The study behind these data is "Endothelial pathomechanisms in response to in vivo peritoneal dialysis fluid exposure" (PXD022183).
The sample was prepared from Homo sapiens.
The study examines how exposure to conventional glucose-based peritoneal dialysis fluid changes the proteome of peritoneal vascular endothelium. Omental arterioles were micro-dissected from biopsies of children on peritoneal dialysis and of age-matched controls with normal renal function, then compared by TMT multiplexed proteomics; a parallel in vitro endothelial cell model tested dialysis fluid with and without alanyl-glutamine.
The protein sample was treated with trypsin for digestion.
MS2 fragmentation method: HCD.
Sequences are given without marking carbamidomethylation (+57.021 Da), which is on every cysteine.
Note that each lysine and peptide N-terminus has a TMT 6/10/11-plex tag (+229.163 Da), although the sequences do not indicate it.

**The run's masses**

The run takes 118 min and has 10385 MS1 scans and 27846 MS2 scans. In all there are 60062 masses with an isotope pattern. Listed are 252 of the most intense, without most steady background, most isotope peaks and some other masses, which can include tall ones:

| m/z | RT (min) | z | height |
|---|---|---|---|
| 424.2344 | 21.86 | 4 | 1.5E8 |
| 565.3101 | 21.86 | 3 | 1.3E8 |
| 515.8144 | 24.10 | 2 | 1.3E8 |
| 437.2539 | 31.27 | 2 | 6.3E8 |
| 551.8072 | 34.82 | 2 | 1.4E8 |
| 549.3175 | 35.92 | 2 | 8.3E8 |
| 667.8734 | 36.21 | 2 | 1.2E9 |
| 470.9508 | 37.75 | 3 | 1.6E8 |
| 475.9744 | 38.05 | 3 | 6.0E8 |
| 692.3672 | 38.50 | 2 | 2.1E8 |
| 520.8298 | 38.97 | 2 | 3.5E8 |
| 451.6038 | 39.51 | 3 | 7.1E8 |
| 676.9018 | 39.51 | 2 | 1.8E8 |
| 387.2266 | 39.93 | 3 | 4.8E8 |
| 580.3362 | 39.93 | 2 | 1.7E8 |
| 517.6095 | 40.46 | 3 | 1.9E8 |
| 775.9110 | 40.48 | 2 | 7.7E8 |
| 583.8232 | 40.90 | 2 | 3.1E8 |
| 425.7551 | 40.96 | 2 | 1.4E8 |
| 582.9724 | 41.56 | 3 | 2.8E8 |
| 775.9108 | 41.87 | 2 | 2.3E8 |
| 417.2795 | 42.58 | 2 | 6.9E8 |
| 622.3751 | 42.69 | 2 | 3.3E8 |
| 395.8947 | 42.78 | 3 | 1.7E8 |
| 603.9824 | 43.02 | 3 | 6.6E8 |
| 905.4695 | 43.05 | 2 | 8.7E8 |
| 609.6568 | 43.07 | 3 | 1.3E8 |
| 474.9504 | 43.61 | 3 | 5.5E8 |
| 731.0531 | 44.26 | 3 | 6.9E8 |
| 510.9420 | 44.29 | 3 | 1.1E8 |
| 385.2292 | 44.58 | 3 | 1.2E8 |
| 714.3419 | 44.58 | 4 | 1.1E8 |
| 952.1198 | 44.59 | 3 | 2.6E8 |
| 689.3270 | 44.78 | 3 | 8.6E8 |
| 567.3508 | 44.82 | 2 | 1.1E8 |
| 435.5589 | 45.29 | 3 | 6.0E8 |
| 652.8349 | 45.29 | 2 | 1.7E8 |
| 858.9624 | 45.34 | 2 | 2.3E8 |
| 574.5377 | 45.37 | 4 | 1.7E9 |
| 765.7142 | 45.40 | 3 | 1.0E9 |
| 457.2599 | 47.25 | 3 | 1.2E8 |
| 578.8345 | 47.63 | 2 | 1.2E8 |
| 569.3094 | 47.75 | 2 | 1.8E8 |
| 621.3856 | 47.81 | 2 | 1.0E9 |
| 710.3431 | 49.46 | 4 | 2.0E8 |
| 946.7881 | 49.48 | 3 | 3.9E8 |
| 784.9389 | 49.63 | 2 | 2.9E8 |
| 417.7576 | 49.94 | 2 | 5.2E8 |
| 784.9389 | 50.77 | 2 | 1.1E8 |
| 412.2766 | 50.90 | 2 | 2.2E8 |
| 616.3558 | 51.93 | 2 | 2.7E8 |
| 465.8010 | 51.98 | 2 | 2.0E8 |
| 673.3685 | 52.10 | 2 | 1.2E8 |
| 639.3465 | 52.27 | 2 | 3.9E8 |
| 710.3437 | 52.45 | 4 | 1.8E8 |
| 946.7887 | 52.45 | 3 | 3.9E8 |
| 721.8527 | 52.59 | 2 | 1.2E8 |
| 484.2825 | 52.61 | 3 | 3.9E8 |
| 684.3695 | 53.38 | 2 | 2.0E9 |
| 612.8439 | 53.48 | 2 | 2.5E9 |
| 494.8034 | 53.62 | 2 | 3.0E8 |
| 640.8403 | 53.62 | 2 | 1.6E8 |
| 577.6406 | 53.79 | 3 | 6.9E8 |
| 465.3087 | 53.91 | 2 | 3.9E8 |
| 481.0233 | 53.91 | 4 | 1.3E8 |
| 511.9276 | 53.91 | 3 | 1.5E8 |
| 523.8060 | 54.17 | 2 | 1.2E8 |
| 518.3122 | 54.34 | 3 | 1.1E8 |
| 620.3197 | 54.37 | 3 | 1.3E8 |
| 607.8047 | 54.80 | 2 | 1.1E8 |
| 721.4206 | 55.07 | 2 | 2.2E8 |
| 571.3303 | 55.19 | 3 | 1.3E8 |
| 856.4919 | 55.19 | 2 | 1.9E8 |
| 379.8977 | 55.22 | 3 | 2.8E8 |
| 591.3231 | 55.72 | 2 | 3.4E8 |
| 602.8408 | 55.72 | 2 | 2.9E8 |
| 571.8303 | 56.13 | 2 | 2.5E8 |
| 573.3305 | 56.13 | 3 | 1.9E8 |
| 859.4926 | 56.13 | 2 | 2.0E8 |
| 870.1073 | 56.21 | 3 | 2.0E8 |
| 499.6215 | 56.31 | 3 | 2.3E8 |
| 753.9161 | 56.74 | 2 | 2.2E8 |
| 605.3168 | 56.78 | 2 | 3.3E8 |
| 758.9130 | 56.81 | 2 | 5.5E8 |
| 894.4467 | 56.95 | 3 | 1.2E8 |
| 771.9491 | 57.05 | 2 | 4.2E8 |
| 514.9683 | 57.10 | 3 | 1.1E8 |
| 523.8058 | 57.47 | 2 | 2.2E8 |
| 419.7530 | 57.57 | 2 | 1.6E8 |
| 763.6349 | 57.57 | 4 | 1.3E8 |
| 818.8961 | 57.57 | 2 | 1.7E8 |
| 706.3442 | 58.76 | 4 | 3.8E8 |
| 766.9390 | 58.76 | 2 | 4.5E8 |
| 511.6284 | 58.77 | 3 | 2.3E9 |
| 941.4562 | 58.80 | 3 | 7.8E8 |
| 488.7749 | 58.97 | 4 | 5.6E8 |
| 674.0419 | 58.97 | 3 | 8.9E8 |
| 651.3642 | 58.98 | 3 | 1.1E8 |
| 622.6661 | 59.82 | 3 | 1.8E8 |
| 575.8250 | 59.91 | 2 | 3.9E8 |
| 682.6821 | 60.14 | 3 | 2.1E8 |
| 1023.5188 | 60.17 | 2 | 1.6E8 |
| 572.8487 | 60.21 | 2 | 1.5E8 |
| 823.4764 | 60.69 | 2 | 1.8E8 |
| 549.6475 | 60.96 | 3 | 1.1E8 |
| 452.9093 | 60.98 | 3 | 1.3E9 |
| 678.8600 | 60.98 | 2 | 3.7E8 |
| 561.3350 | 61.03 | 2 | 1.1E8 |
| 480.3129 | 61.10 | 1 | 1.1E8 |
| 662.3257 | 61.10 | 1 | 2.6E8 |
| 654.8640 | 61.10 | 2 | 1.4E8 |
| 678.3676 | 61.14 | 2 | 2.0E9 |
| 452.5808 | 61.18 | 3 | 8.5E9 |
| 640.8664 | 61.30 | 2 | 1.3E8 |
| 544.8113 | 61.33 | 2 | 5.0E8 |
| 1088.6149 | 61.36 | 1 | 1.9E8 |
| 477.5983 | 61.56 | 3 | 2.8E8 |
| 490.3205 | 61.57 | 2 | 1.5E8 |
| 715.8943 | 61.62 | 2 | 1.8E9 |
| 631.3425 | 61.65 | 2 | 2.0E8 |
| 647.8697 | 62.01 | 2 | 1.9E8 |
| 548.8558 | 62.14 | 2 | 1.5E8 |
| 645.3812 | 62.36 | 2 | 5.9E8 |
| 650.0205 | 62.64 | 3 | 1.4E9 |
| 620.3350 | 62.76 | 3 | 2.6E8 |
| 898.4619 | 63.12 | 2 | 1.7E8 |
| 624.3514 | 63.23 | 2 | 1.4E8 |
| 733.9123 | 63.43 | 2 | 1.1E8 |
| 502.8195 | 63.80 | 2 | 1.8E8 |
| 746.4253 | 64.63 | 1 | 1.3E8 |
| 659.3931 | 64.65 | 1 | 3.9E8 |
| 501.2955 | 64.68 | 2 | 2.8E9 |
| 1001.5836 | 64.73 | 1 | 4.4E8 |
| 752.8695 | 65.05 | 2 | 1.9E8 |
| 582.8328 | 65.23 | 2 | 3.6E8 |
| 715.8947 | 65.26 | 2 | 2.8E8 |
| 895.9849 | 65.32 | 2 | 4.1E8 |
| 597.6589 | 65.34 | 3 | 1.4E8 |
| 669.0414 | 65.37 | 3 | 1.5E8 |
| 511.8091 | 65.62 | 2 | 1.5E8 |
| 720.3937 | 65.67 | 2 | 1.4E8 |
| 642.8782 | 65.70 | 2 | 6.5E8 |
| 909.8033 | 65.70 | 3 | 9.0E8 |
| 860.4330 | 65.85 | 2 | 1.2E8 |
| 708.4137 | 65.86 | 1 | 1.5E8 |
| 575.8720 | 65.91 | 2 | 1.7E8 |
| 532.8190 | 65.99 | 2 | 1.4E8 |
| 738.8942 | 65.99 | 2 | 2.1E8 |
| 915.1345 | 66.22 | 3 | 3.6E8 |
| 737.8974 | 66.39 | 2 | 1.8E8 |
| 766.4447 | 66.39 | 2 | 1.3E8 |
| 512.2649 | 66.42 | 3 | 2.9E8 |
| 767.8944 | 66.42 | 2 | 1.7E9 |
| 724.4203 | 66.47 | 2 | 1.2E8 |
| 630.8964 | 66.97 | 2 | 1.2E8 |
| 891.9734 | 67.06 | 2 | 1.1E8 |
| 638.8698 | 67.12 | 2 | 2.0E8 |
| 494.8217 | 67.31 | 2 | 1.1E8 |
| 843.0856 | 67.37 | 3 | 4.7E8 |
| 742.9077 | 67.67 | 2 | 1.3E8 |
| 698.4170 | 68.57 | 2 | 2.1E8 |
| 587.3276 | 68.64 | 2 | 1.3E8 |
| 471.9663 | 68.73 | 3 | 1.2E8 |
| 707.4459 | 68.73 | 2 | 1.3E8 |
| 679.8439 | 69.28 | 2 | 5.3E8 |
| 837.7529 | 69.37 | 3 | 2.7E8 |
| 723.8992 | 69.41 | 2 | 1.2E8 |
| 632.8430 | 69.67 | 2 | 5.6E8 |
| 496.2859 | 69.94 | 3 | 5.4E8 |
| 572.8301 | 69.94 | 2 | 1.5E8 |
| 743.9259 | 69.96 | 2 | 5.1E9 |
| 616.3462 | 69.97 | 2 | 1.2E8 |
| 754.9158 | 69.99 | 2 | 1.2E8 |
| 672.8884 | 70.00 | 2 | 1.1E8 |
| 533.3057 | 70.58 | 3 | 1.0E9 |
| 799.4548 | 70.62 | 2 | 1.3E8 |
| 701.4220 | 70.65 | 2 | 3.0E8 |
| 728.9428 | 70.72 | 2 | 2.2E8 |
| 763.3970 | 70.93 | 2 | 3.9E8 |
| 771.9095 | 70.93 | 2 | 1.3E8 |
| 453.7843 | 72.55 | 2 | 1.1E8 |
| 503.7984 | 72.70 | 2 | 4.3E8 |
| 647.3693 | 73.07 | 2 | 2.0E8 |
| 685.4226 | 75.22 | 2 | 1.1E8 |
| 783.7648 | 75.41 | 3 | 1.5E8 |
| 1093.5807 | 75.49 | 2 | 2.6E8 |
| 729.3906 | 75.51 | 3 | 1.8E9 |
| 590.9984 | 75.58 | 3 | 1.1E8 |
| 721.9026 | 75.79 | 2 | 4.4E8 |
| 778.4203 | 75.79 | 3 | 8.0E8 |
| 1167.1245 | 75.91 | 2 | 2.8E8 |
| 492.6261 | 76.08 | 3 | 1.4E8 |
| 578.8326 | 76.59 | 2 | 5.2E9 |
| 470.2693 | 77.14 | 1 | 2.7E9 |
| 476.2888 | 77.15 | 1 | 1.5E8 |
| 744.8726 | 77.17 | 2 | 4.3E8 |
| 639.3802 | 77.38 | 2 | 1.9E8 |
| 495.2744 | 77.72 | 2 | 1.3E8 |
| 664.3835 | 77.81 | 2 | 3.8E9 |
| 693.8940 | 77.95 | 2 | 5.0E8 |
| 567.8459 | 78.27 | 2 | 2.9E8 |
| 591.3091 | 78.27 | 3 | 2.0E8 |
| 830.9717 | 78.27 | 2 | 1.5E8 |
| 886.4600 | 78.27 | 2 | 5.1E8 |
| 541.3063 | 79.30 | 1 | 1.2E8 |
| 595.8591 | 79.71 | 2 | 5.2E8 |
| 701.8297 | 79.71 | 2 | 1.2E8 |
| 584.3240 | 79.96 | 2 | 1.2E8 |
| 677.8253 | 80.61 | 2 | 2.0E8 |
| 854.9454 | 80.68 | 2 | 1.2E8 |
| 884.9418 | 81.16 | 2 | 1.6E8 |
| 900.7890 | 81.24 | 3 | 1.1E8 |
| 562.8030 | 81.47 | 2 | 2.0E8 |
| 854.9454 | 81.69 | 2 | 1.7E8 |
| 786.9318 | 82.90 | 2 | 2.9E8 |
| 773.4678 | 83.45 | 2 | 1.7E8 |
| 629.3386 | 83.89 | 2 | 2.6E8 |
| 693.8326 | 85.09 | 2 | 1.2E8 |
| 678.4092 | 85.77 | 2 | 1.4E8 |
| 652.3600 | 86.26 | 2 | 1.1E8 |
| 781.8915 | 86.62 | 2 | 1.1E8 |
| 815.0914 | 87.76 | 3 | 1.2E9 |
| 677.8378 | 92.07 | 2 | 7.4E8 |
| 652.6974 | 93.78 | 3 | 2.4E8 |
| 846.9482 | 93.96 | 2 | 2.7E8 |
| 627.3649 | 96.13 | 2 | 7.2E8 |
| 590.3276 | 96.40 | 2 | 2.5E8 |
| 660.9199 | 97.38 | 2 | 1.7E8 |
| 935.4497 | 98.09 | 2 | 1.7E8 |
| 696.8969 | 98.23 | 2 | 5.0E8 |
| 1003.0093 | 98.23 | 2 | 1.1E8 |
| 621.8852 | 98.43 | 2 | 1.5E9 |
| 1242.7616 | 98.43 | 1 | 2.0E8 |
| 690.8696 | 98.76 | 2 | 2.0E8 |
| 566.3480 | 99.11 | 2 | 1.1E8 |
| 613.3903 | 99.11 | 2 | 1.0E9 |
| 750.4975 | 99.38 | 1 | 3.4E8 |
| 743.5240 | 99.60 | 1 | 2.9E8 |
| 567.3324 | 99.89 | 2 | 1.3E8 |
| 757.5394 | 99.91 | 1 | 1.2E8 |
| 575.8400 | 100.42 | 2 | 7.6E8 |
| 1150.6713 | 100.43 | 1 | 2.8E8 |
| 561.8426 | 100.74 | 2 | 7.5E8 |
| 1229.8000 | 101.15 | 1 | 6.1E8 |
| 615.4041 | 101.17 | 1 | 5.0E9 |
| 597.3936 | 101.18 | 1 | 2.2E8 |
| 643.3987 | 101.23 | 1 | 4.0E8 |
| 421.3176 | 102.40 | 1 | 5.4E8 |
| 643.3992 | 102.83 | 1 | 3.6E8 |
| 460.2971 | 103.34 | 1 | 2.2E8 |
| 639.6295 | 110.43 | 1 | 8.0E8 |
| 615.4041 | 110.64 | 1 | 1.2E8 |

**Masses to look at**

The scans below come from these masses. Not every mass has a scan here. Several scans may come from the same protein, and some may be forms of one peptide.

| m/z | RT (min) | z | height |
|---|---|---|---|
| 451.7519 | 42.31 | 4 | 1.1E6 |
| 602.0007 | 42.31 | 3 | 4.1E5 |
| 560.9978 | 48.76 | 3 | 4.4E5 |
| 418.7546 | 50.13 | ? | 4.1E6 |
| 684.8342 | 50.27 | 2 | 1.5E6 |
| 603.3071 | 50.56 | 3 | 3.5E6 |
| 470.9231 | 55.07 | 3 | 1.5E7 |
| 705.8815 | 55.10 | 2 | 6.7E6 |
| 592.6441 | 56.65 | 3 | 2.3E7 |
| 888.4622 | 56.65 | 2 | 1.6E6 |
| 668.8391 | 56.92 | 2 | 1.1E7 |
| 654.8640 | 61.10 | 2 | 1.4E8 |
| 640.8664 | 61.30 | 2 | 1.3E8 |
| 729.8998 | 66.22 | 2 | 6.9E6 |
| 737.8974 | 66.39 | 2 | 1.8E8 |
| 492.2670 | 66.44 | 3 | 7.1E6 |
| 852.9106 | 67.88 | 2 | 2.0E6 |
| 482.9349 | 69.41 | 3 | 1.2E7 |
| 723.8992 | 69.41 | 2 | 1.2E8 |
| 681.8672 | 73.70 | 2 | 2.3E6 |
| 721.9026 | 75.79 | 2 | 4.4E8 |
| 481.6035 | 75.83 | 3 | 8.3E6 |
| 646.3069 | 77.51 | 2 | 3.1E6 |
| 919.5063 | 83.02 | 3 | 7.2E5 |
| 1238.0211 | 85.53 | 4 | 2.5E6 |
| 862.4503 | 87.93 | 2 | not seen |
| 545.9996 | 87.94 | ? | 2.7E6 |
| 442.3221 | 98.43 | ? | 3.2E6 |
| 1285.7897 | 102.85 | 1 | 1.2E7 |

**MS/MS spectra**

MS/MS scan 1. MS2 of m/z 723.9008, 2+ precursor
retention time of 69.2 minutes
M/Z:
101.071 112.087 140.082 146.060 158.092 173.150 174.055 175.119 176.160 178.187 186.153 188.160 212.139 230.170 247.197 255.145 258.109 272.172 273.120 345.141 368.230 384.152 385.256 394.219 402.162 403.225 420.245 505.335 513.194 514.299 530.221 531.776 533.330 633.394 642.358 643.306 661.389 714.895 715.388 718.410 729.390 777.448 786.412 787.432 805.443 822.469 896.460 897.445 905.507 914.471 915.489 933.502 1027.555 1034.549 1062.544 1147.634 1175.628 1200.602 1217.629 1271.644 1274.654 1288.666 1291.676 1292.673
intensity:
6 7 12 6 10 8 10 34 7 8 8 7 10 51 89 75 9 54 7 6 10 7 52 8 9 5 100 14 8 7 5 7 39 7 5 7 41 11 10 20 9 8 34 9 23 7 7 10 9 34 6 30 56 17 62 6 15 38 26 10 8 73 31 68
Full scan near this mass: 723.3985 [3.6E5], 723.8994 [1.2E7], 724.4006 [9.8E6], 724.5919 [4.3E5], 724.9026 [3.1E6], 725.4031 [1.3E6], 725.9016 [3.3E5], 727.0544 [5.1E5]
Peak assignments:
ion	m/z
b1	420.245
y2-NH3	255.145
b7	1062.544
y9	1027.555
y2	272.172
y3	385.256
cleaved tag	230.170
b3	661.389
b2	533.330
y1	175.119
y8	914.471
y7	786.412
b6	933.502
b5	805.443
b4	718.410
a7	1034.549
b8	1175.628
a2	505.335
precursor-H2O²⁺	714.895
y1-NH3	158.092
y3-NH3	368.230
y8-NH3	897.445
precursor-NH3²⁺	715.388
a6	905.507
y6	729.390
int. GSQE	402.162
int. QE	258.109
b5-H2O	787.432
a5	777.448
y4	514.299
immonium R-NH3	112.087
y8-H2O	896.460
a3	633.394
int. QGS	273.120
immonium Q	101.071
int. SQE	345.141
a8	1147.634
b6-H2O	915.489
y5	642.358
Proposed peptide: W[Trp->Kynurenin]LQGSQELPR 90%

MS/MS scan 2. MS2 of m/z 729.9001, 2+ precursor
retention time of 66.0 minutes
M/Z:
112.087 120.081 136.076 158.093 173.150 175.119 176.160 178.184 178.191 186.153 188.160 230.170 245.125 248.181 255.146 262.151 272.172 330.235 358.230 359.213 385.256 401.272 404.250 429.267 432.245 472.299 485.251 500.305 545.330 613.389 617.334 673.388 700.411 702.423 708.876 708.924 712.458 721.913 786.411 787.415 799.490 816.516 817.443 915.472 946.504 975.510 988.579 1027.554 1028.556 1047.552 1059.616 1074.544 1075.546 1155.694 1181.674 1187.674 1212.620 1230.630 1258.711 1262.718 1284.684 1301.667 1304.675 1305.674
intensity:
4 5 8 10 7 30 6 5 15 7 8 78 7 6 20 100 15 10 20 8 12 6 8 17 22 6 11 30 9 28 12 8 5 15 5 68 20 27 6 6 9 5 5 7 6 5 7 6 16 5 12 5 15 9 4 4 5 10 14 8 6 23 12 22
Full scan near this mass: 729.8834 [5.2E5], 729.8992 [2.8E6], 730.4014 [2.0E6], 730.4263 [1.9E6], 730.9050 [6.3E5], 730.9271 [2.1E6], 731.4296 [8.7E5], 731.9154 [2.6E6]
Relative to scan 1, the neutral mass is about 12.00 Da heavier. The peaks in common include that scan's y1, y2, y3, y7 and y9. Shifted by that mass: that scan's b1 to 432.245, b2 to 545.330, b3 to 673.388, b5 to 817.443, b7 to 1074.544.
Peak assignments:
ion	m/z
cleaved tag	230.170
y1	175.119
b1	432.245
y2-NH3	255.146
y2	272.172
y3	385.256
y1-NH3	158.093
b2	545.330
a1	404.250
b3	673.388
y9	1027.554
b9	1284.684
y7	786.411
b5	817.443
b7	1074.544
immonium R-NH3	112.087
Proposed peptide: W[Oxidation]LQGSQELPR 90%

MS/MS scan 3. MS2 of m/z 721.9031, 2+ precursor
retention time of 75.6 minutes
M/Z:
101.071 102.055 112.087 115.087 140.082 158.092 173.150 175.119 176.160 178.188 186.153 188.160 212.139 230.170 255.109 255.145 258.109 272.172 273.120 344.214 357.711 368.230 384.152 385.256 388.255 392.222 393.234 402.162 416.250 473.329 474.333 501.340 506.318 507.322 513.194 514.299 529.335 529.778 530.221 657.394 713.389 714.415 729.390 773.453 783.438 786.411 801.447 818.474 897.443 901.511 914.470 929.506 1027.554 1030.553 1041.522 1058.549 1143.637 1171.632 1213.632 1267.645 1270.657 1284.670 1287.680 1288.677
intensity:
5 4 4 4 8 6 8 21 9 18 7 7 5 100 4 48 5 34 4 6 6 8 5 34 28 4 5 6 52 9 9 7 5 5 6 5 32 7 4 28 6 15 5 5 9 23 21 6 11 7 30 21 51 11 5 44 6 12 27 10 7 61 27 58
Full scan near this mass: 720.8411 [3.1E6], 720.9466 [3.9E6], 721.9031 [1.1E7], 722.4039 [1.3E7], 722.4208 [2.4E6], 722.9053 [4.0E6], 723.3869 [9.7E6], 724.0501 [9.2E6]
Relative to scan 1, this peptide measures about 4.00 Da lighter. Shared peaks include scan 1's y1, y2, y3, y4, y6, y7, y8 and y9. Shifted by that mass: that scan's b1 to 416.250, b2 to 529.335, b3 to 657.394, b4 to 714.415, b5 to 801.447.
Peak assignments:
ion	m/z
cleaved tag	230.170
b1	416.250
y9	1027.554
y2-NH3	255.145
b7	1058.549
y2	272.172
y3	385.256
b2	529.335
y8	914.470
b3	657.394
a1	388.255
y7	786.411
b5	801.447
y1	175.119
b6	929.506
b4	714.415
b8	1171.632
a7	1030.553
y8-NH3	897.443
b5-H2O	783.438
y3-NH3	368.230
a6	901.511
a2	501.340
y1-NH3	158.092
a8	1143.637
precursor-NH3²⁺	713.389
int. GSQE	402.162
y6	729.390
int. QE	258.109
immonium Q	101.071
a5	773.453
y4	514.299
b7-NH3	1041.522
immonium R-NH3	112.087
int. QGS	273.120
int. QGS-H2O	255.109
immonium E	102.055
Proposed peptide: WLQGSQELPR 99%

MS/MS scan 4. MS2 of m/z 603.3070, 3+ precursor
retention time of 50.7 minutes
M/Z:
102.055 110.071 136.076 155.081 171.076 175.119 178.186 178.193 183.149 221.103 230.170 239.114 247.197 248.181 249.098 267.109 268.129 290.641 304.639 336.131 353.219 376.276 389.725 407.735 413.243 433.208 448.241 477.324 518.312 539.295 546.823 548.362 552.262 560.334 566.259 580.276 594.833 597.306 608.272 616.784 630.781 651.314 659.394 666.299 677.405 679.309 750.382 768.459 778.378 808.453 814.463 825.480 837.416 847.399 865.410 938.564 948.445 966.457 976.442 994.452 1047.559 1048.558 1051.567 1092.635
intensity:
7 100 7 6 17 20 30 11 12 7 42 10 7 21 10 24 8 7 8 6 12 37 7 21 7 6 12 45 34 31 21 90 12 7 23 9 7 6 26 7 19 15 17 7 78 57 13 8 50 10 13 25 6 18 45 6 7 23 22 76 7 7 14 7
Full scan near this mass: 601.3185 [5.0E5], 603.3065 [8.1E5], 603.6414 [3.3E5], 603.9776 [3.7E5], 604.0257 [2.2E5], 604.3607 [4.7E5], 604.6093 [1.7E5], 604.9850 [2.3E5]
Peak assignments:
ion	m/z
immonium H	110.071
y3	548.362
y4	677.405
b6	994.452
b3	679.309
b4	778.378
y2	477.324
b5	865.410
cleaved tag	230.170
y1	376.276
b2	608.272
int. EH	267.109
a6	966.457
b7²⁺	566.259
b6-H2O	976.442
y5²⁺	407.735
b8²⁺	630.781
b5-H2O	847.399
y4-H2O	659.394
a3	651.314
y5	814.463
a4	750.382
b1	448.241
int. EH-H2O	249.098
int. EH-CO	239.114
a2	580.276
immonium E	102.055
b9²⁺	666.299
a5	837.416
precursor-H2O³⁺	597.306
Proposed peptide: W[Dioxidation]CAVSEHEATK 90%

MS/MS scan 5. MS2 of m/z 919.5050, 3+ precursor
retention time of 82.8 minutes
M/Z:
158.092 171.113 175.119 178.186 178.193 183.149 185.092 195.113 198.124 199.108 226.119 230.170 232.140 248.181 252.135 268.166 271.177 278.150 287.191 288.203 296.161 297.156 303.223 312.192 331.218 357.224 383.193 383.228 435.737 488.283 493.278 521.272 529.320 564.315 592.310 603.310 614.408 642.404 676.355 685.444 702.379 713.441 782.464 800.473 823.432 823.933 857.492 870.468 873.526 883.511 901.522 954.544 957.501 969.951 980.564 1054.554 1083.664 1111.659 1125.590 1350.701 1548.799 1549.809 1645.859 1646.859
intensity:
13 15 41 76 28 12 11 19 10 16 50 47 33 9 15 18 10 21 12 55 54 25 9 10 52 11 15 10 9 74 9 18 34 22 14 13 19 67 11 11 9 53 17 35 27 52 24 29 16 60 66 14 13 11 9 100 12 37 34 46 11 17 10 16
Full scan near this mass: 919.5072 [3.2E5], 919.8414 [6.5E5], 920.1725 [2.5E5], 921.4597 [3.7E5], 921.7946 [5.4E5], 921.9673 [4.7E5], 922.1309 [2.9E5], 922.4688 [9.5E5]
Peak assignments:
ion	m/z
y10	1054.554
y4	488.283
b4	642.404
b7	901.522
b7-H2O	883.511
y2	288.203
int. PPT	296.161
b5	713.441
b1	331.218
y16²⁺ 13C	823.933
int. PQ	226.119
cleaved tag	230.170
y13	1350.701
y1	175.119
b9	1111.659
b6	800.473
y11	1125.590
b3	529.320
y8	870.468
y16²⁺	823.432
int. PQA	297.156
int. PPT-H2O	278.150
int. PP	195.113
a4	614.408
int. PPTPQ	521.272
int. PAV	268.166
b6-H2O	782.464
y15 13C	1549.809
y16 13C	1646.859
int. PT	199.108
a7	873.526
int. AV	171.113
int. PAVD	383.193
int. PPTPQA	592.310
y5	603.310
y1-NH3	158.092
y9	957.501
a9	1083.664
int. PS	185.092
a5	685.444
y15	1548.799
int. PQ-CO	198.124
int. PTLA	383.228
y16	1645.859
int. PTL	312.192
y2-NH3	271.177
b8-H2O	980.564
y8²⁺	435.737
a1	303.223
y6	702.379
Proposed peptide: TPTLASTPIPPTPQAPSPAVDAEIR 99%

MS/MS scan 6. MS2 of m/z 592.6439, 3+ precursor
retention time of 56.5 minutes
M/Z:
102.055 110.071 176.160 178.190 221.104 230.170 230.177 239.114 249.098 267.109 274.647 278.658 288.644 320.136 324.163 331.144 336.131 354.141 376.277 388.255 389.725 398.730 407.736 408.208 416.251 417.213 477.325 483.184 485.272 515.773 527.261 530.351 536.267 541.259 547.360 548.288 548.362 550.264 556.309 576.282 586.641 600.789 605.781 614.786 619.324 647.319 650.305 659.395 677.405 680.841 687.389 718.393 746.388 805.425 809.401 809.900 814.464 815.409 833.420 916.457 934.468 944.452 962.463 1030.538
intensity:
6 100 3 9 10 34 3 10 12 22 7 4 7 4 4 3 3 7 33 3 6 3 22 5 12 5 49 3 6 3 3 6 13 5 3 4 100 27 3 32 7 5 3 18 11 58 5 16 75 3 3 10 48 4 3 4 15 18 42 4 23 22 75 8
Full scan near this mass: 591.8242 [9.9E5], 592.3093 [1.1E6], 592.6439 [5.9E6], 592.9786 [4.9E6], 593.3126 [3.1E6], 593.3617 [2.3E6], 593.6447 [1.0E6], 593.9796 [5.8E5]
Relative to scan 4, the neutral mass is about 31.99 Da lighter. Shared peaks include that scan's y1, y2, y3, y4, y5 and y5²⁺. Shifted by that mass: scan 4's b1 to 416.251, b2 to 576.282, b3 to 647.319, b4 to 746.388, b5 to 833.420.
Peak assignments:
ion	m/z
immonium H	110.071
y3	548.362
y4	677.405
b6	962.463
b3	647.319
y2	477.325
b4	746.388
b5	833.420
cleaved tag	230.170
y1	376.277
b2	576.282
b7²⁺	550.264
a6	934.468
y5²⁺	407.736
b6-H2O	944.452
int. EH	267.109
b5-H2O	815.409
b8²⁺	614.786
y4-H2O	659.395
y5	814.464
int. EH-H2O	249.098
b1	416.251
a3	619.324
a4	718.393
int. EH-CO	239.114
y7	1030.538
precursor-H2O³⁺	586.641
int. SEH	354.141
immonium E	102.055
y3-H2O	530.351
b7-H2O²⁺	541.259
b9²⁺	650.305
a5	805.425
a2	548.288
a1	388.255
int. SEH-H2O	336.131
b8-H2O²⁺	605.781
y5-H2O²⁺	398.730
int. CAV	331.144
y7²⁺	515.773
y10²⁺	680.841
int. SEHE	483.184
Proposed peptide: WCAVSEHEATK 99%

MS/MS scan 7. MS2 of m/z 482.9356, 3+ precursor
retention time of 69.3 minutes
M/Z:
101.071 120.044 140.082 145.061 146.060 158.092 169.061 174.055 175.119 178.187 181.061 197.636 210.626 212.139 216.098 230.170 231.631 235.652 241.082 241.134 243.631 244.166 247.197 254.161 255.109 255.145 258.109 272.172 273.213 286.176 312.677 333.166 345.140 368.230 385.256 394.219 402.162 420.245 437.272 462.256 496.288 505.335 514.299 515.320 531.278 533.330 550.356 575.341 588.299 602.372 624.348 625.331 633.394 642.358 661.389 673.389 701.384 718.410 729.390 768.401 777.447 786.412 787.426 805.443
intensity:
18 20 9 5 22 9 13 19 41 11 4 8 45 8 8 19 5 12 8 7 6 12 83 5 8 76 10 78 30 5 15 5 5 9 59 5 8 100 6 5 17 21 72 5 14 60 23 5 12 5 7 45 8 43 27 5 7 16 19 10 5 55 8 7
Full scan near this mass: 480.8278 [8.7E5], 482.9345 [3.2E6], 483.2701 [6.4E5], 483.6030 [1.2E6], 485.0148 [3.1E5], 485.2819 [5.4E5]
The same neutral mass as scan 1, at another charge and at about the same time. The peaks in common include scan 1's b5, y1, y2, y3, y4, y5, y6 and y7.
Peak assignments:
ion	m/z
b1	420.245
y2	272.172
y2-NH3	255.145
y4	514.299
b2	533.330
y3	385.256
y7	786.412
y5-NH3	625.331
y5	642.358
y1	175.119
b3	661.389
a2	505.335
cleaved tag	230.170
y6	729.390
immonium Q	101.071
y4-H2O	496.288
b4	718.410
y5-H2O²⁺	312.677
y7-H2O	768.401
int. QE	258.109
y3-NH3	368.230
y1-NH3	158.092
b5-H2O	787.426
a3	633.394
int. GSQE	402.162
int. SQ	216.098
b5	805.443
b4-NH3	701.384
y5-H2O	624.348
a5	777.447
b2-H2O	515.320
int. GS	145.061
int. SQE	345.140
y2-H2O	254.161
Proposed peptide: W[Trp->Kynurenin]LQGSQELPR 90%

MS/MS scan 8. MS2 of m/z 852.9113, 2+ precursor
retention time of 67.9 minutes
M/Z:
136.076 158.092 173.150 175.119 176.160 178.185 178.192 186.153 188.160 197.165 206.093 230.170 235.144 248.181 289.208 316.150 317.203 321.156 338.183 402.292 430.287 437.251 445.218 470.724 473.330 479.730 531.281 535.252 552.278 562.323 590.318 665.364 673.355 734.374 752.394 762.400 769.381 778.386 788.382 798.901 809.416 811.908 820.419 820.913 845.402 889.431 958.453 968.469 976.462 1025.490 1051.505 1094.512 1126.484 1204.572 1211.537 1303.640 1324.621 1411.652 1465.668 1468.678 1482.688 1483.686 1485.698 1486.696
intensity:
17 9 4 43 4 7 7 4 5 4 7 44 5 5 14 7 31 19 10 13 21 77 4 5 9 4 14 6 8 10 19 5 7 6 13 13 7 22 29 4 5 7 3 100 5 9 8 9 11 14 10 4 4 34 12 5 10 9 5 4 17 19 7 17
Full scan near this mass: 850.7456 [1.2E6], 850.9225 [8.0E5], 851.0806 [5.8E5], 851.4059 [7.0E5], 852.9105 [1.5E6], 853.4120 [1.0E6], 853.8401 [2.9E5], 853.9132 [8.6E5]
Peak assignments:
ion	m/z
precursor-CH4SO²⁺	820.913
y3	437.251
cleaved tag	230.170
y1	175.119
b9-CH4SO	1204.572
b1	317.203
b5-CH4SO	788.382
b2	430.287
b3	590.318
y2-NH3	321.156
immonium Y	136.076
a1	289.208
a2	402.292
y6	752.394
y10-CH4SO	1211.537
b7-CH4SO	976.462
y2	338.183
a3	562.323
y11-CH4SO	1324.621
y9-CH4SO	1051.505
y8	968.469
b6-CH4SO	889.431
y1-NH3	158.092
y4	552.278
b4-CH4SO	673.355
int. SLD	316.150
y4-NH3	535.252
y5	665.364
b10-CH4SO	1303.640
Proposed peptide: SLCM[Oxidation]DTSLDVYR 99%

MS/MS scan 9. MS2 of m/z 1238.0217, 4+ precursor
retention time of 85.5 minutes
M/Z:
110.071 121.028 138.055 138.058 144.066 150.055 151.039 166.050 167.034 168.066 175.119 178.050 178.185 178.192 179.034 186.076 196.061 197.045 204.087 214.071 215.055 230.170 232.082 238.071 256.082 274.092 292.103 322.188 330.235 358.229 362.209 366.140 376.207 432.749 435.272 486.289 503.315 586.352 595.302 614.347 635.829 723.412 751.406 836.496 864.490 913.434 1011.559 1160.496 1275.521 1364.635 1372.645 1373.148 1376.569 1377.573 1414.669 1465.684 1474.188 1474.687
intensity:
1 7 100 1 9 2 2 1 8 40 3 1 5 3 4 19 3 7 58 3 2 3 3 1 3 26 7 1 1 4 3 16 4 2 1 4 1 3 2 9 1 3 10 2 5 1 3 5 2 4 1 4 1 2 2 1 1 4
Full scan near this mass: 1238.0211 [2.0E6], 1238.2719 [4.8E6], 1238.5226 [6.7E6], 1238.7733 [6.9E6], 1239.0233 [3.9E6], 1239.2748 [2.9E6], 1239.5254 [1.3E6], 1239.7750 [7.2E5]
Peak assignments:
ion	m/z
HexNAc fragment	138.055
HexNAc	204.087
HexNAc-2H2O	168.066
NeuAc-H2O	274.092
HexNAc-H2O	186.076
HexHexNAc	366.140
b4	751.406
HexNAc fragment	144.066
b3	614.347
NeuAc	292.103
y9	1160.496
b5	864.490
b2	486.289
Y1²⁺ 13C	1474.687
b4²⁺	376.207
b1	358.229
Y0²⁺ 13C	1373.148
a4	723.412
b6	1011.559
y1	175.119
cleaved tag	230.170
a3	586.352
y10	1275.521
y4	595.302
y11 13C	1377.573
a5	836.496
b5²⁺	432.749
a1	330.235
Y1²⁺	1474.188
y11	1376.569
y7	913.434
Y0²⁺	1372.645
y3	435.272
immonium H	110.071
y2	322.188
Proposed peptide: QQQHLFGSNVTDCSGNFCLFR with an N-glycan of composition HexNAc4Hex5NeuAc2 (+2204.772 Da) (unlocalised) 90%

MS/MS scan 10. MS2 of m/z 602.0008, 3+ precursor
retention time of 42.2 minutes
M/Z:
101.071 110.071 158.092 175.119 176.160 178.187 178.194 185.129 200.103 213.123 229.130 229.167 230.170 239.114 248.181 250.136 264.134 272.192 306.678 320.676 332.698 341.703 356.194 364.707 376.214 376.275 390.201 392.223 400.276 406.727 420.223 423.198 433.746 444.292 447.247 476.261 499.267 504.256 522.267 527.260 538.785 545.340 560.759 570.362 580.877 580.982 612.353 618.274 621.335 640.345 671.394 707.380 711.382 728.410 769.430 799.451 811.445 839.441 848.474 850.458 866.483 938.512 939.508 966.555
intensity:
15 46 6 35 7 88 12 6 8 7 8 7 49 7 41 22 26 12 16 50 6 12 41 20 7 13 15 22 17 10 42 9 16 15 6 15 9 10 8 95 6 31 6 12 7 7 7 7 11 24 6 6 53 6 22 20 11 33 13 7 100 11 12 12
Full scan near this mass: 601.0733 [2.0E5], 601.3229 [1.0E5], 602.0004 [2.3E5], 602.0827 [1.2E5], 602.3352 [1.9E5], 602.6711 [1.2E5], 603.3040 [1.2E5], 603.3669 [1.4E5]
Peak assignments:
ion	m/z
y8	866.483
b2	527.260
b4	711.382
b3²⁺	320.676
cleaved tag	230.170
immonium H	110.071
b5²⁺	420.223
b4²⁺	356.194
y1	175.119
b5	839.441
y5	545.340
b2²⁺	264.134
b3	640.345
y7	769.430
y8²⁺	433.746
y4	444.292
b1	390.201
immonium Q	101.071
y8-H2O	848.474
y6²⁺	341.703
b6 13C	939.508
a5	811.445
int. PSHTVV	621.335
b6	938.512
a2	499.267
int. PSHT	423.198
int. AQ	200.103
y2-NH3	229.130
int. PSHTV	522.267
a3	612.353
y7-H2O²⁺	376.214
int. HT	239.114
y1-NH3	158.092
y6-H2O²⁺	332.698
int. LA	185.129
Proposed peptide: CHLAQVPSHTVVAR 99%

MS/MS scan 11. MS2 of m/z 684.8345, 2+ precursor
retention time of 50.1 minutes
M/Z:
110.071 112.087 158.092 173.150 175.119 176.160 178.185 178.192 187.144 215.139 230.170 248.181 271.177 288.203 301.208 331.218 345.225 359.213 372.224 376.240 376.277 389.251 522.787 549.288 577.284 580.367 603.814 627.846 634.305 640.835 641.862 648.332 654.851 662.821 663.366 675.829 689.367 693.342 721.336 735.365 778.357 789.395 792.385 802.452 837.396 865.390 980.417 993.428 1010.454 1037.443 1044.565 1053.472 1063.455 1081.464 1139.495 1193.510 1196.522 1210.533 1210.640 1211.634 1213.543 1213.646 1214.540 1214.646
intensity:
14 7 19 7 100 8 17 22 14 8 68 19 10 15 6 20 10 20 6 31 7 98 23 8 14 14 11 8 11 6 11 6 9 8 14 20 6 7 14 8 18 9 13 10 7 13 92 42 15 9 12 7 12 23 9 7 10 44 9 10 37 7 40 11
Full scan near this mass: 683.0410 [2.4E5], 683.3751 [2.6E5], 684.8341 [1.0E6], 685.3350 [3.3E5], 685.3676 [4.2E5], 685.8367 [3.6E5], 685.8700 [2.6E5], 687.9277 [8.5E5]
Peak assignments:
ion	m/z
y1	175.119
y3	389.251
b7	980.417
cleaved tag	230.170
y9-NH3	993.428
b8	1081.464
b1	359.213
a1	331.218
precursor-H2O²⁺	675.829
y1-NH3	158.092
b5	778.357
y2	288.203
y9	1010.454
b2	577.284
int. TL-CO	187.144
b4	721.336
b6	865.390
y8	792.385
b8-H2O	1063.455
b3	634.305
y2-NH3	271.177
int. TL	215.139
a2	549.288
y7	735.365
a4	693.342
a6	837.396
a8	1053.472
immonium R-NH3	112.087
y6	648.332
y3-NH3	372.224
Proposed peptide: EW[Dioxidation]GSGSDTLR 90%

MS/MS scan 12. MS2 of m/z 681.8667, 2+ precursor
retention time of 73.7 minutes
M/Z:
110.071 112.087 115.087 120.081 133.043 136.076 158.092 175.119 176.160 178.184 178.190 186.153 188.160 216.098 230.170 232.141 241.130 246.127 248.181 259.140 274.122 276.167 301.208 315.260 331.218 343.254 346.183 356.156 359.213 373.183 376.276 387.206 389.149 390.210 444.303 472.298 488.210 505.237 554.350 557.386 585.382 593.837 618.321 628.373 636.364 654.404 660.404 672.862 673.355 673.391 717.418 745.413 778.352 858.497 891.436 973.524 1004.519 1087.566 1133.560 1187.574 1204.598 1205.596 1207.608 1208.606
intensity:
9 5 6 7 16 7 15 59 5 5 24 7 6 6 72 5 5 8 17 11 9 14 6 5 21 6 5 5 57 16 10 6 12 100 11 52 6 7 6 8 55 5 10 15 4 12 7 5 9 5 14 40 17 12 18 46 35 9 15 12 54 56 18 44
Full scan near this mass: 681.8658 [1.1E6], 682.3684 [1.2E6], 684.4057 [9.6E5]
Peak assignments:
ion	m/z
y3	390.210
cleaved tag	230.170
y1	175.119
b1	359.213
b3	585.382
b2	472.298
b6	973.524
b4	745.413
y8	1004.519
a1	331.218
y7	891.436
y6	778.352
immonium C(cam)	133.043
y3-NH3	373.183
y1-NH3	158.092
y2	276.167
a4	717.418
b5	858.497
int. CLD	389.149
a2	444.303
y2-NH3	259.140
y5	618.321
b7	1087.566
int. LC	274.122
precursor-NH3²⁺	673.355
a3	557.386
int. LC-CO	246.127
y4	505.237
int. NT	216.098
int. LLC	387.206
y4-NH3	488.210
immonium R-NH3	112.087
precursor-H2O²⁺	672.862
Proposed peptide: ELLCLDNTR 99%

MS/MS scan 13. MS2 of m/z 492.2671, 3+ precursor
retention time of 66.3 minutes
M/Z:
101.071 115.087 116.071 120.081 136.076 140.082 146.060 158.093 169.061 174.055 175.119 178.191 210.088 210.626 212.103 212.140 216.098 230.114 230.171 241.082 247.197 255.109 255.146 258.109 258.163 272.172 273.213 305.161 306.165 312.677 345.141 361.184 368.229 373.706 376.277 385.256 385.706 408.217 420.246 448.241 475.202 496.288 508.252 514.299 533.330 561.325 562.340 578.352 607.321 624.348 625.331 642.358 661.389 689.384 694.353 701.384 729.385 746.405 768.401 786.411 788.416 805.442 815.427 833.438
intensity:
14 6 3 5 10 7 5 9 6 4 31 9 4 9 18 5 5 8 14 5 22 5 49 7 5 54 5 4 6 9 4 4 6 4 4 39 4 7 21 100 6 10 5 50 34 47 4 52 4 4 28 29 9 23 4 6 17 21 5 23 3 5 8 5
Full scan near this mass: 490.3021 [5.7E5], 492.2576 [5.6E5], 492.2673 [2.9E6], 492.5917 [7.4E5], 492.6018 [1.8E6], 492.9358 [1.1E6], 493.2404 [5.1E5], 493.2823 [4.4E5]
Relative to scan 3, the neutral mass is about 31.99 Da heavier. Shared peaks include that scan's y1, y2, y3, y4, y6 and y7. Moved by the same mass: scan 3's b1 to 448.241, b2 to 561.325, b3 to 689.384, b4 to 746.405, b5 to 833.438.
Peak assignments:
ion	m/z
b1	448.241
y2	272.172
y4	514.299
y2-NH3	255.146
b2	561.325
y3	385.256
a2	533.330
y1	175.119
y5	642.358
y5-NH3	625.331
b3	689.384
y7	786.411
a1	420.246
b4	746.405
y6	729.385
cleaved tag	230.171
immonium Q	101.071
y4-H2O	496.288
y1-NH3	158.093
y5-H2O²⁺	312.677
a3	661.389
b5-H2O	815.427
int. QE-CO	230.114
int. QE	258.109
y3-NH3	368.229
y7-H2O	768.401
int. SQ	216.098
b5	833.438
a5	805.442
y5-H2O	624.348
int. SQE	345.141
Proposed peptide: W[Dioxidation]LQGSQELPR 90%

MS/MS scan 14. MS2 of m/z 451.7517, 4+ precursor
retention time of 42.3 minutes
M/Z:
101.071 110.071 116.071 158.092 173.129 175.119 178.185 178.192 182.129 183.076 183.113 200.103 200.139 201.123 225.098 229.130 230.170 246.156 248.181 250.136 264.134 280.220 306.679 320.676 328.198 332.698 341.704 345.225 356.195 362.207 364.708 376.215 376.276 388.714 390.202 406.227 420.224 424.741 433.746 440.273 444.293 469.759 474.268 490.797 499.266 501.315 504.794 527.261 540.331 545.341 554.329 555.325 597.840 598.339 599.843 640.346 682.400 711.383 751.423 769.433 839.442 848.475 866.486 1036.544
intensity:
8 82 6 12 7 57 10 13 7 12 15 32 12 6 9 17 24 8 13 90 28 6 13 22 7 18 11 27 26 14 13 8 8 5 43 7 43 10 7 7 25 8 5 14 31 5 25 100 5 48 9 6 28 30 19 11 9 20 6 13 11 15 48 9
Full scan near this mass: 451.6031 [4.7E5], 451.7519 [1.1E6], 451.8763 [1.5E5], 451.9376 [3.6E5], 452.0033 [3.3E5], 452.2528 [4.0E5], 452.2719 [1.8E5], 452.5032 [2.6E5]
The same neutral mass as scan 10, at another charge and at about the same time. Shared peaks include that scan's b5²⁺, y1, y4, y5, y6²⁺, y7, y8 and y8²⁺.
Peak assignments:
ion	m/z
b2	527.261
immonium H	110.071
y1	175.119
y8	866.486
y5	545.341
b5²⁺	420.224
b1	390.202
int. AQ	200.103
a2	499.266
b2²⁺	264.134
y3	345.225
b4²⁺	356.195
y4	444.293
cleaved tag	230.170
b3²⁺	320.676
b4	711.383
y6-H2O²⁺	332.698
y2-NH3	229.130
int. TV-H2O	183.113
y8-H2O	848.475
a1	362.207
y7	769.433
y1-NH3	158.092
b3	640.346
y6²⁺	341.704
b5	839.442
y8-H2O²⁺	424.741
y6	682.400
int. SH	225.098
y7-H2O²⁺	376.215
y2	246.156
immonium Q	101.071
b6²⁺	469.759
int. TV-CO	173.129
y8²⁺	433.746
y3-NH3	328.198
int. TV	201.123
y7-H2O	751.423
Proposed peptide: CHLAQVPSHTVVAR 99%

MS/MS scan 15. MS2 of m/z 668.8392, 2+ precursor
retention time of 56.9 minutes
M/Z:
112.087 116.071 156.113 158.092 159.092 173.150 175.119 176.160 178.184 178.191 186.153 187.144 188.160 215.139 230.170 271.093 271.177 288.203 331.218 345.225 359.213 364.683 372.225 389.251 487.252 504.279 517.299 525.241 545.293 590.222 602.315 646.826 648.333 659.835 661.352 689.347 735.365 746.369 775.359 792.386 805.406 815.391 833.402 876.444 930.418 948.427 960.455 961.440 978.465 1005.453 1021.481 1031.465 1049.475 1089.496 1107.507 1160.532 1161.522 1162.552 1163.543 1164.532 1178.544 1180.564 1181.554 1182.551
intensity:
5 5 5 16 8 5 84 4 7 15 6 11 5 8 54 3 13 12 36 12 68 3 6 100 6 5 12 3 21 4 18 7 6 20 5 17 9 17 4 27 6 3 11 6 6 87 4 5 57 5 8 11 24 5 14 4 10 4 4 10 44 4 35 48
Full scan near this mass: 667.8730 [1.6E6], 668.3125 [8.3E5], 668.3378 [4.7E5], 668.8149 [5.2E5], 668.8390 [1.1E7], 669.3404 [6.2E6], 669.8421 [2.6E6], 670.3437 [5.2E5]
Compared with scan 11, the neutral mass is about 31.99 Da lighter. Recurring here: scan 11's b1, y1, y2, y3, y6, y7 and y8. Shifted by that mass: that scan's b2 to 545.293, b3 to 602.315, b4 to 689.347, b5 to 746.369, b6 to 833.402.
Peak assignments:
ion	m/z
y3	389.251
b7	948.427
y1	175.119
b1	359.213
y9	978.465
cleaved tag	230.170
a1	331.218
y8	792.386
b8	1049.475
b2	545.293
precursor-H2O²⁺	659.835
b3	602.315
b4	689.347
b5	746.369
y1-NH3	158.092
y2-NH3	271.177
y2	288.203
a2	517.299
int. TL-CO	187.144
b6	833.402
b8-H2O	1031.465
y7	735.365
int. TL	215.139
immonium W	159.092
a8	1021.481
y6	648.333
b7-H2O	930.418
a6	805.406
y4-NH3	487.252
y3-NH3	372.225
y4	504.279
a4	661.352
immonium R-NH3	112.087
y9-NH3	961.440
y8-NH3	775.359
y9-H2O	960.455
b9	1162.552
b6-H2O	815.391
Proposed peptide: EWGSGSDTLR 99%

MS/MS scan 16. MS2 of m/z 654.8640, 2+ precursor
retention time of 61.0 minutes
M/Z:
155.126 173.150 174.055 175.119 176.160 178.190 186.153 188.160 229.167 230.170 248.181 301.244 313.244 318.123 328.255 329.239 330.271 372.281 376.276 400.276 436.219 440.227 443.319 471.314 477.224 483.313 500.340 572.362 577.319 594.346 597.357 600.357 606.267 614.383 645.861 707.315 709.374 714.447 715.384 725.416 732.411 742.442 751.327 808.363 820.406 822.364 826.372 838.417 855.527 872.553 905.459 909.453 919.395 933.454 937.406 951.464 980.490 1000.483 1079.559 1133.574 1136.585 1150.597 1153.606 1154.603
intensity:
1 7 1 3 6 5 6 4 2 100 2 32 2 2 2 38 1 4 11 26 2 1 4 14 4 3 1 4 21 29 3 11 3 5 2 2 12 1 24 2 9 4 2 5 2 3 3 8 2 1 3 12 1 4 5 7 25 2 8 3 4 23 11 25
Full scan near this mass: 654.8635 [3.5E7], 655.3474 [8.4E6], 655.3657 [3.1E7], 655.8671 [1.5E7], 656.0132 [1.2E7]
Peak assignments:
ion	m/z
cleaved tag	230.170
b1	329.239
a1	301.244
y2	594.346
b2	400.276
y6	980.490
b5	715.384
y2-NH3	577.319
b3	471.314
y5	909.453
y3	709.374
b4	600.357
y1	376.276
y4	838.417
a2	372.281
a4	572.362
b6	933.454
a3	443.319
a6	905.459
precursor-H2O²⁺	645.861
y4-H2O	820.406
Proposed peptide: VAAEDW[Dioxidation]K 90%

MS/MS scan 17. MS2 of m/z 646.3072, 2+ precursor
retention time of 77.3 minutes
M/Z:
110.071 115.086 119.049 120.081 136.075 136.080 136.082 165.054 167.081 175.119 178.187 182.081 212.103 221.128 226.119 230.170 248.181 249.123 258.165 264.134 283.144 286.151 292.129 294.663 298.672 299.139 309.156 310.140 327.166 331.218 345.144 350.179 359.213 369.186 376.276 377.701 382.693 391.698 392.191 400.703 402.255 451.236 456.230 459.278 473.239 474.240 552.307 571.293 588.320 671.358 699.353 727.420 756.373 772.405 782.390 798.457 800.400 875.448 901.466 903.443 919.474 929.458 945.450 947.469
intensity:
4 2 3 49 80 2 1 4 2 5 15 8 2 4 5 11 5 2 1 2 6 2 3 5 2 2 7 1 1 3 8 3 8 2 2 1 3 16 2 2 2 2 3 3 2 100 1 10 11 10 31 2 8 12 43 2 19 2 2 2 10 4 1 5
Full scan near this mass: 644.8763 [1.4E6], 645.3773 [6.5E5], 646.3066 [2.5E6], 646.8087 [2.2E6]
Peak assignments:
ion	m/z
b2	474.240
immonium Y	136.075
immonium F	120.081
b5-H2O	782.390
b4	699.353
b5	800.400
a5	772.405
cleaved tag	230.170
b3	571.293
a6	919.474
a4	671.358
b1	359.213
y2	345.144
y1	182.081
int. PQT-H2O	309.156
b6	947.469
int. PQ	226.119
int. TF-CO	221.128
b6-H2O	929.458
a1	331.218
b2-H2O	456.230
int. TF	249.123
int. PQT	327.166
Proposed peptide: EDPQTFYY 99%

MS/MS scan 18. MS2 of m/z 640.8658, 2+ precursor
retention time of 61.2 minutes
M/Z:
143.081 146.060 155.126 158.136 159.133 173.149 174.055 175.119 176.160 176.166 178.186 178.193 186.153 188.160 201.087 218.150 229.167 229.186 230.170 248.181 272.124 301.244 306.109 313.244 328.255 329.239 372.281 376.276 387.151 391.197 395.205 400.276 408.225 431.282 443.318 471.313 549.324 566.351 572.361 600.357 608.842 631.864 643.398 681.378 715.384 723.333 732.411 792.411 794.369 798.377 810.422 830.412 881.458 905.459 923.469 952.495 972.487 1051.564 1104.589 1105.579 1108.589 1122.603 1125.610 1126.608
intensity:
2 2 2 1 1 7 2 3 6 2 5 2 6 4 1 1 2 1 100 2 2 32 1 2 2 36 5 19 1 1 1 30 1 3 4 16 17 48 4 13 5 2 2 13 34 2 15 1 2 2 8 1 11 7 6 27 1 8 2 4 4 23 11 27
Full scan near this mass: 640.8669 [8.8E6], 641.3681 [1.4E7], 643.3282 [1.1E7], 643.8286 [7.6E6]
Compared with scan 16, the neutral mass is about 28.00 Da lighter. Recurring here: scan 16's b1, b2, b3, b4, b5 and y1. Moved by the same mass: that scan's b6 to 905.459, y2 to 566.351, y3 to 681.378, y4 to 810.422, y5 to 881.458.
Peak assignments:
ion	m/z
cleaved tag	230.170
y2	566.351
b1	329.239
b5	715.384
a1	301.244
b2	400.276
y6	952.495
y1	376.276
y2-NH3	549.324
b3	471.313
b4	600.357
y3	681.378
y5	881.458
y4	810.422
b6	905.459
a2	372.281
a4	572.361
a3	443.318
precursor-H2O²⁺	631.864
int. AAE	272.124
int. AA	143.081
int. AAED	387.151
y4-H2O	792.411
int. AE	201.087
int. DW[Trp->Kynurenin]	306.109
Proposed peptide: VAAEDW[Trp->Kynurenin]K 90%

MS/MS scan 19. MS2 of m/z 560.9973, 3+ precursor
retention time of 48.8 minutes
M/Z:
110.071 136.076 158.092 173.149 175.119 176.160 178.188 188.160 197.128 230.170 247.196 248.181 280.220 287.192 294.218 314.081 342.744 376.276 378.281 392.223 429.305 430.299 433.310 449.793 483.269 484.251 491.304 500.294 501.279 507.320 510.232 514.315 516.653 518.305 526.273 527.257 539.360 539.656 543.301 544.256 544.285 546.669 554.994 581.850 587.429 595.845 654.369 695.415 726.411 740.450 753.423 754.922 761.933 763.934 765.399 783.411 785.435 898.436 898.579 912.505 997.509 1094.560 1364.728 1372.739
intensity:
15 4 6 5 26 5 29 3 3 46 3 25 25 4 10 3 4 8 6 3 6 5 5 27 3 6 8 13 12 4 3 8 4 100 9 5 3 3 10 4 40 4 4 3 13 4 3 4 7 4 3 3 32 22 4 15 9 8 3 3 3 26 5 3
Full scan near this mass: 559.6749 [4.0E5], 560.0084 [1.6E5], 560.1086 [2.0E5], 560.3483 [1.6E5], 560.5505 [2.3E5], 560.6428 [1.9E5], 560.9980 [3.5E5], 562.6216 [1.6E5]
Peak assignments:
ion	m/z
cleaved tag	230.170
b4²⁺	449.793
y7	1094.560
y4	783.411
b1	587.429
b1²⁺	294.218
y2	491.304
y5	898.436
b5²⁺	514.315
y4-H2O	765.399
immonium Y	136.076
b6²⁺	595.845
precursor-H2O³⁺	554.994
b2²⁺	342.744
y3	654.369
b4	898.579
y6	997.509
Proposed peptide: KPVDEYKD 99%

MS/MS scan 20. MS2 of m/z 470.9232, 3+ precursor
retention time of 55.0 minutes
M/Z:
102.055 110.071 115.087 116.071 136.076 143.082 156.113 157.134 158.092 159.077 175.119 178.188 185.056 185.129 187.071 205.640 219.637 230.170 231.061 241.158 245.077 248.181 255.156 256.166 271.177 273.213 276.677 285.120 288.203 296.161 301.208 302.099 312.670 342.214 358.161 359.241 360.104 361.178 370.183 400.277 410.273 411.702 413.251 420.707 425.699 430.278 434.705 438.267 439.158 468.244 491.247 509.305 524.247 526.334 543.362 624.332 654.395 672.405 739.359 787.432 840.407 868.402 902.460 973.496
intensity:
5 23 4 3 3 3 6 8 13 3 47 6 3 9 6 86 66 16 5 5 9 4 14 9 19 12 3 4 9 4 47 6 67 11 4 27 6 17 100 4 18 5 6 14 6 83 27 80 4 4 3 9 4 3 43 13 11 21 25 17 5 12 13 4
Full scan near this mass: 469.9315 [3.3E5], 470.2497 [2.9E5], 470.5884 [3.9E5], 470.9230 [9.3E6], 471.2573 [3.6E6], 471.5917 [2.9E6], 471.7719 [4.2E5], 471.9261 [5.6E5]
Peak assignments:
ion	m/z
b5²⁺	370.183
y4	430.278
b2	438.267
b4²⁺	312.670
b2²⁺	219.637
b1	301.208
y1	175.119
y5	543.362
y3	359.241
b6²⁺	434.705
b5	739.359
immonium H	110.071
y6	672.405
y2-NH3	271.177
a2	410.273
b5-H2O²⁺	361.178
y7	787.432
cleaved tag	230.170
b3²⁺	255.156
y1-NH3	158.092
b4	624.332
y8	902.460
b6	868.402
a1	273.213
y6-H2O	654.395
y3-NH3	342.214
int. LA	185.129
y2	288.203
int. LAA	256.166
b3	509.305
int. DE	245.077
int. LA-CO	157.134
b6-H2O²⁺	425.699
y4-NH3	413.251
int. ADD	302.099
int. DDE	360.104
int. AD	187.071
a6	840.407
int. DD	231.061
immonium E	102.055
int. AA-CO	115.087
y9	973.496
int. DEL	358.161
int. HADD	439.158
int. AA	143.082
y5-NH3	526.334
int. AD-CO	159.077
b7²⁺	491.247
Proposed peptide: AHADDELAALR 99%

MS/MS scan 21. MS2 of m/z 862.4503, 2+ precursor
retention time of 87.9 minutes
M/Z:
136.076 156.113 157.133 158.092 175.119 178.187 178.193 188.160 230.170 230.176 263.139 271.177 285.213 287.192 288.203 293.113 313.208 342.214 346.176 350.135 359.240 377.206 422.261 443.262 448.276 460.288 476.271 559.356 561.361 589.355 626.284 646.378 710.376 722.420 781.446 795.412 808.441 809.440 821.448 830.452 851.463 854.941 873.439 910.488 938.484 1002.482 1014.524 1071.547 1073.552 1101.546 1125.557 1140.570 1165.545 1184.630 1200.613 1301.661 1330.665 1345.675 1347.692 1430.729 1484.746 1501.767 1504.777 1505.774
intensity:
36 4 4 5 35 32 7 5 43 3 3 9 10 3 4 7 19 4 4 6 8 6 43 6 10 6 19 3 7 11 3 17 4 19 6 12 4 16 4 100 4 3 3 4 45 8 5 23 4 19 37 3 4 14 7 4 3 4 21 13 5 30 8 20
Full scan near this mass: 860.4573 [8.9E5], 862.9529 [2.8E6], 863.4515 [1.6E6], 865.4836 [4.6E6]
Peak assignments:
ion	m/z
precursor-CH4SO²⁺	830.452
b6-CH4SO	938.484
cleaved tag	230.170
immonium Y	136.076
y1	175.119
y9	1071.547
y11	1347.692
b7-CH4SO	1101.546
y6	722.420
b2-CH4SO	476.271
b4-CH4SO	646.378
b5-CH4SO	809.440
y10	1184.630
b3-CH4SO	589.355
y2-NH3	271.177
y3	359.240
b6	1002.482
b8-CH4SO	1200.613
b1	377.206
y4	460.288
int. GYE	350.135
y4-NH3	443.262
y1-NH3	158.092
y8	1014.524
b4	710.376
y3-NH3	342.214
y2	288.203
y7	851.463
b9-CH4SO	1301.661
b7	1165.545
y11-NH3	1330.665
b5	873.439
y5	559.356
Proposed peptide: M[Oxidation]YLGYEYVTAIR 99%

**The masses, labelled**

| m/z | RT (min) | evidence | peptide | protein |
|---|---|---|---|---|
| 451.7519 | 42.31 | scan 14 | CHLAQVPSHTVVAR | TF |
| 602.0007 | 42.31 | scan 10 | CHLAQVPSHTVVAR | TF |
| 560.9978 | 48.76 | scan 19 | KPVDEYKD | TF |
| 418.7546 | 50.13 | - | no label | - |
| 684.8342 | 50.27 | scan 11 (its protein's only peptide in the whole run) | EW[Dioxidation]GSGSDTLR | ATP2A2 (rests on one peptide) |
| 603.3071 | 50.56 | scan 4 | W[Dioxidation]CAVSEHEATK | TF |
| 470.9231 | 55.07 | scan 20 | AHADDELAALR | NES |
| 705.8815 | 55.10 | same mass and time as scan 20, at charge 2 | AHADDELAALR | NES |
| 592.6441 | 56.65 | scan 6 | WCAVSEHEATK | TF |
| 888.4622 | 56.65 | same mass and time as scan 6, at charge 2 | WCAVSEHEATK | TF |
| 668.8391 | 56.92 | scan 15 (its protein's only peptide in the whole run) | EWGSGSDTLR | ATP2A2 (rests on one peptide) |
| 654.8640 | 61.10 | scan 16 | VAAEDW[Dioxidation]K | Immunoglobulin alpha-2 heavy chain (P0DOX2) (or a close relative) |
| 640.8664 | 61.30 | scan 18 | VAAEDW[Trp->Kynurenin]K | Immunoglobulin alpha-2 heavy chain (P0DOX2) (or a close relative) |
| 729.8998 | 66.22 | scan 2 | W[Oxidation]LQGSQELPR | Immunoglobulin alpha-2 heavy chain (P0DOX2) (or a close relative) |
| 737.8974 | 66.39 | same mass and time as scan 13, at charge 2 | W[Dioxidation]LQGSQELPR | Immunoglobulin alpha-2 heavy chain (P0DOX2) (or a close relative) |
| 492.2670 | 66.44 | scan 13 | W[Dioxidation]LQGSQELPR | Immunoglobulin alpha-2 heavy chain (P0DOX2) (or a close relative) |
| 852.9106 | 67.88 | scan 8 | SLCM[Oxidation]DTSLDVYR | DHRS7 |
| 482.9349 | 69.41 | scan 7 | W[Trp->Kynurenin]LQGSQELPR | Immunoglobulin alpha-2 heavy chain (P0DOX2) (or a close relative) |
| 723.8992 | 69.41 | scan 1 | W[Trp->Kynurenin]LQGSQELPR | Immunoglobulin alpha-2 heavy chain (P0DOX2) (or a close relative) |
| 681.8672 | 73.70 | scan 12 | ELLCLDNTR | TF |
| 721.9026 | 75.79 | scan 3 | WLQGSQELPR | Immunoglobulin alpha-2 heavy chain (P0DOX2) (or a close relative) |
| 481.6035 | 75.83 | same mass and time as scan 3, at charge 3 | WLQGSQELPR | Immunoglobulin alpha-2 heavy chain (P0DOX2) (or a close relative) |
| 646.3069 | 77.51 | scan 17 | EDPQTFYY | TF |
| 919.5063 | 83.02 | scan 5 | TPTLASTPIPPTPQAPSPAVDAEIR | NES |
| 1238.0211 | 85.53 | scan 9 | QQQHLFGSNVTDCSGNFCLFR plus an N-glycan of composition HexNAc4Hex5NeuAc2 (+2204.772 Da), site not determined | TF |
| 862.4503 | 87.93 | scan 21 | M[Oxidation]YLGYEYVTAIR | TF |
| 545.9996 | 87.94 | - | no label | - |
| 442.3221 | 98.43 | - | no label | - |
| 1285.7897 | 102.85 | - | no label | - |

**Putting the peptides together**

- Scans 1, 2, 3, 7, 13, 16 and 18: 2 peptides of Immunoglobulin alpha-2 heavy chain (P0DOX2). These scans cover residues 366-375 and 402-408 of its 455 residues. Each could also come from a close relative.
- Scans 4, 6, 9, 10, 12, 14, 17, 19 and 21: 7 peptides of Serotransferrin (TF, P02787). These scans cover residues 27-37, 108-115, 243-273, 332-343 and 622-642 of its 698 residues.
- Scans 5 and 20: 2 peptides of Nestin (NES, P48681). These scans cover residues 54-64 and 382-406 of its 1621 residues.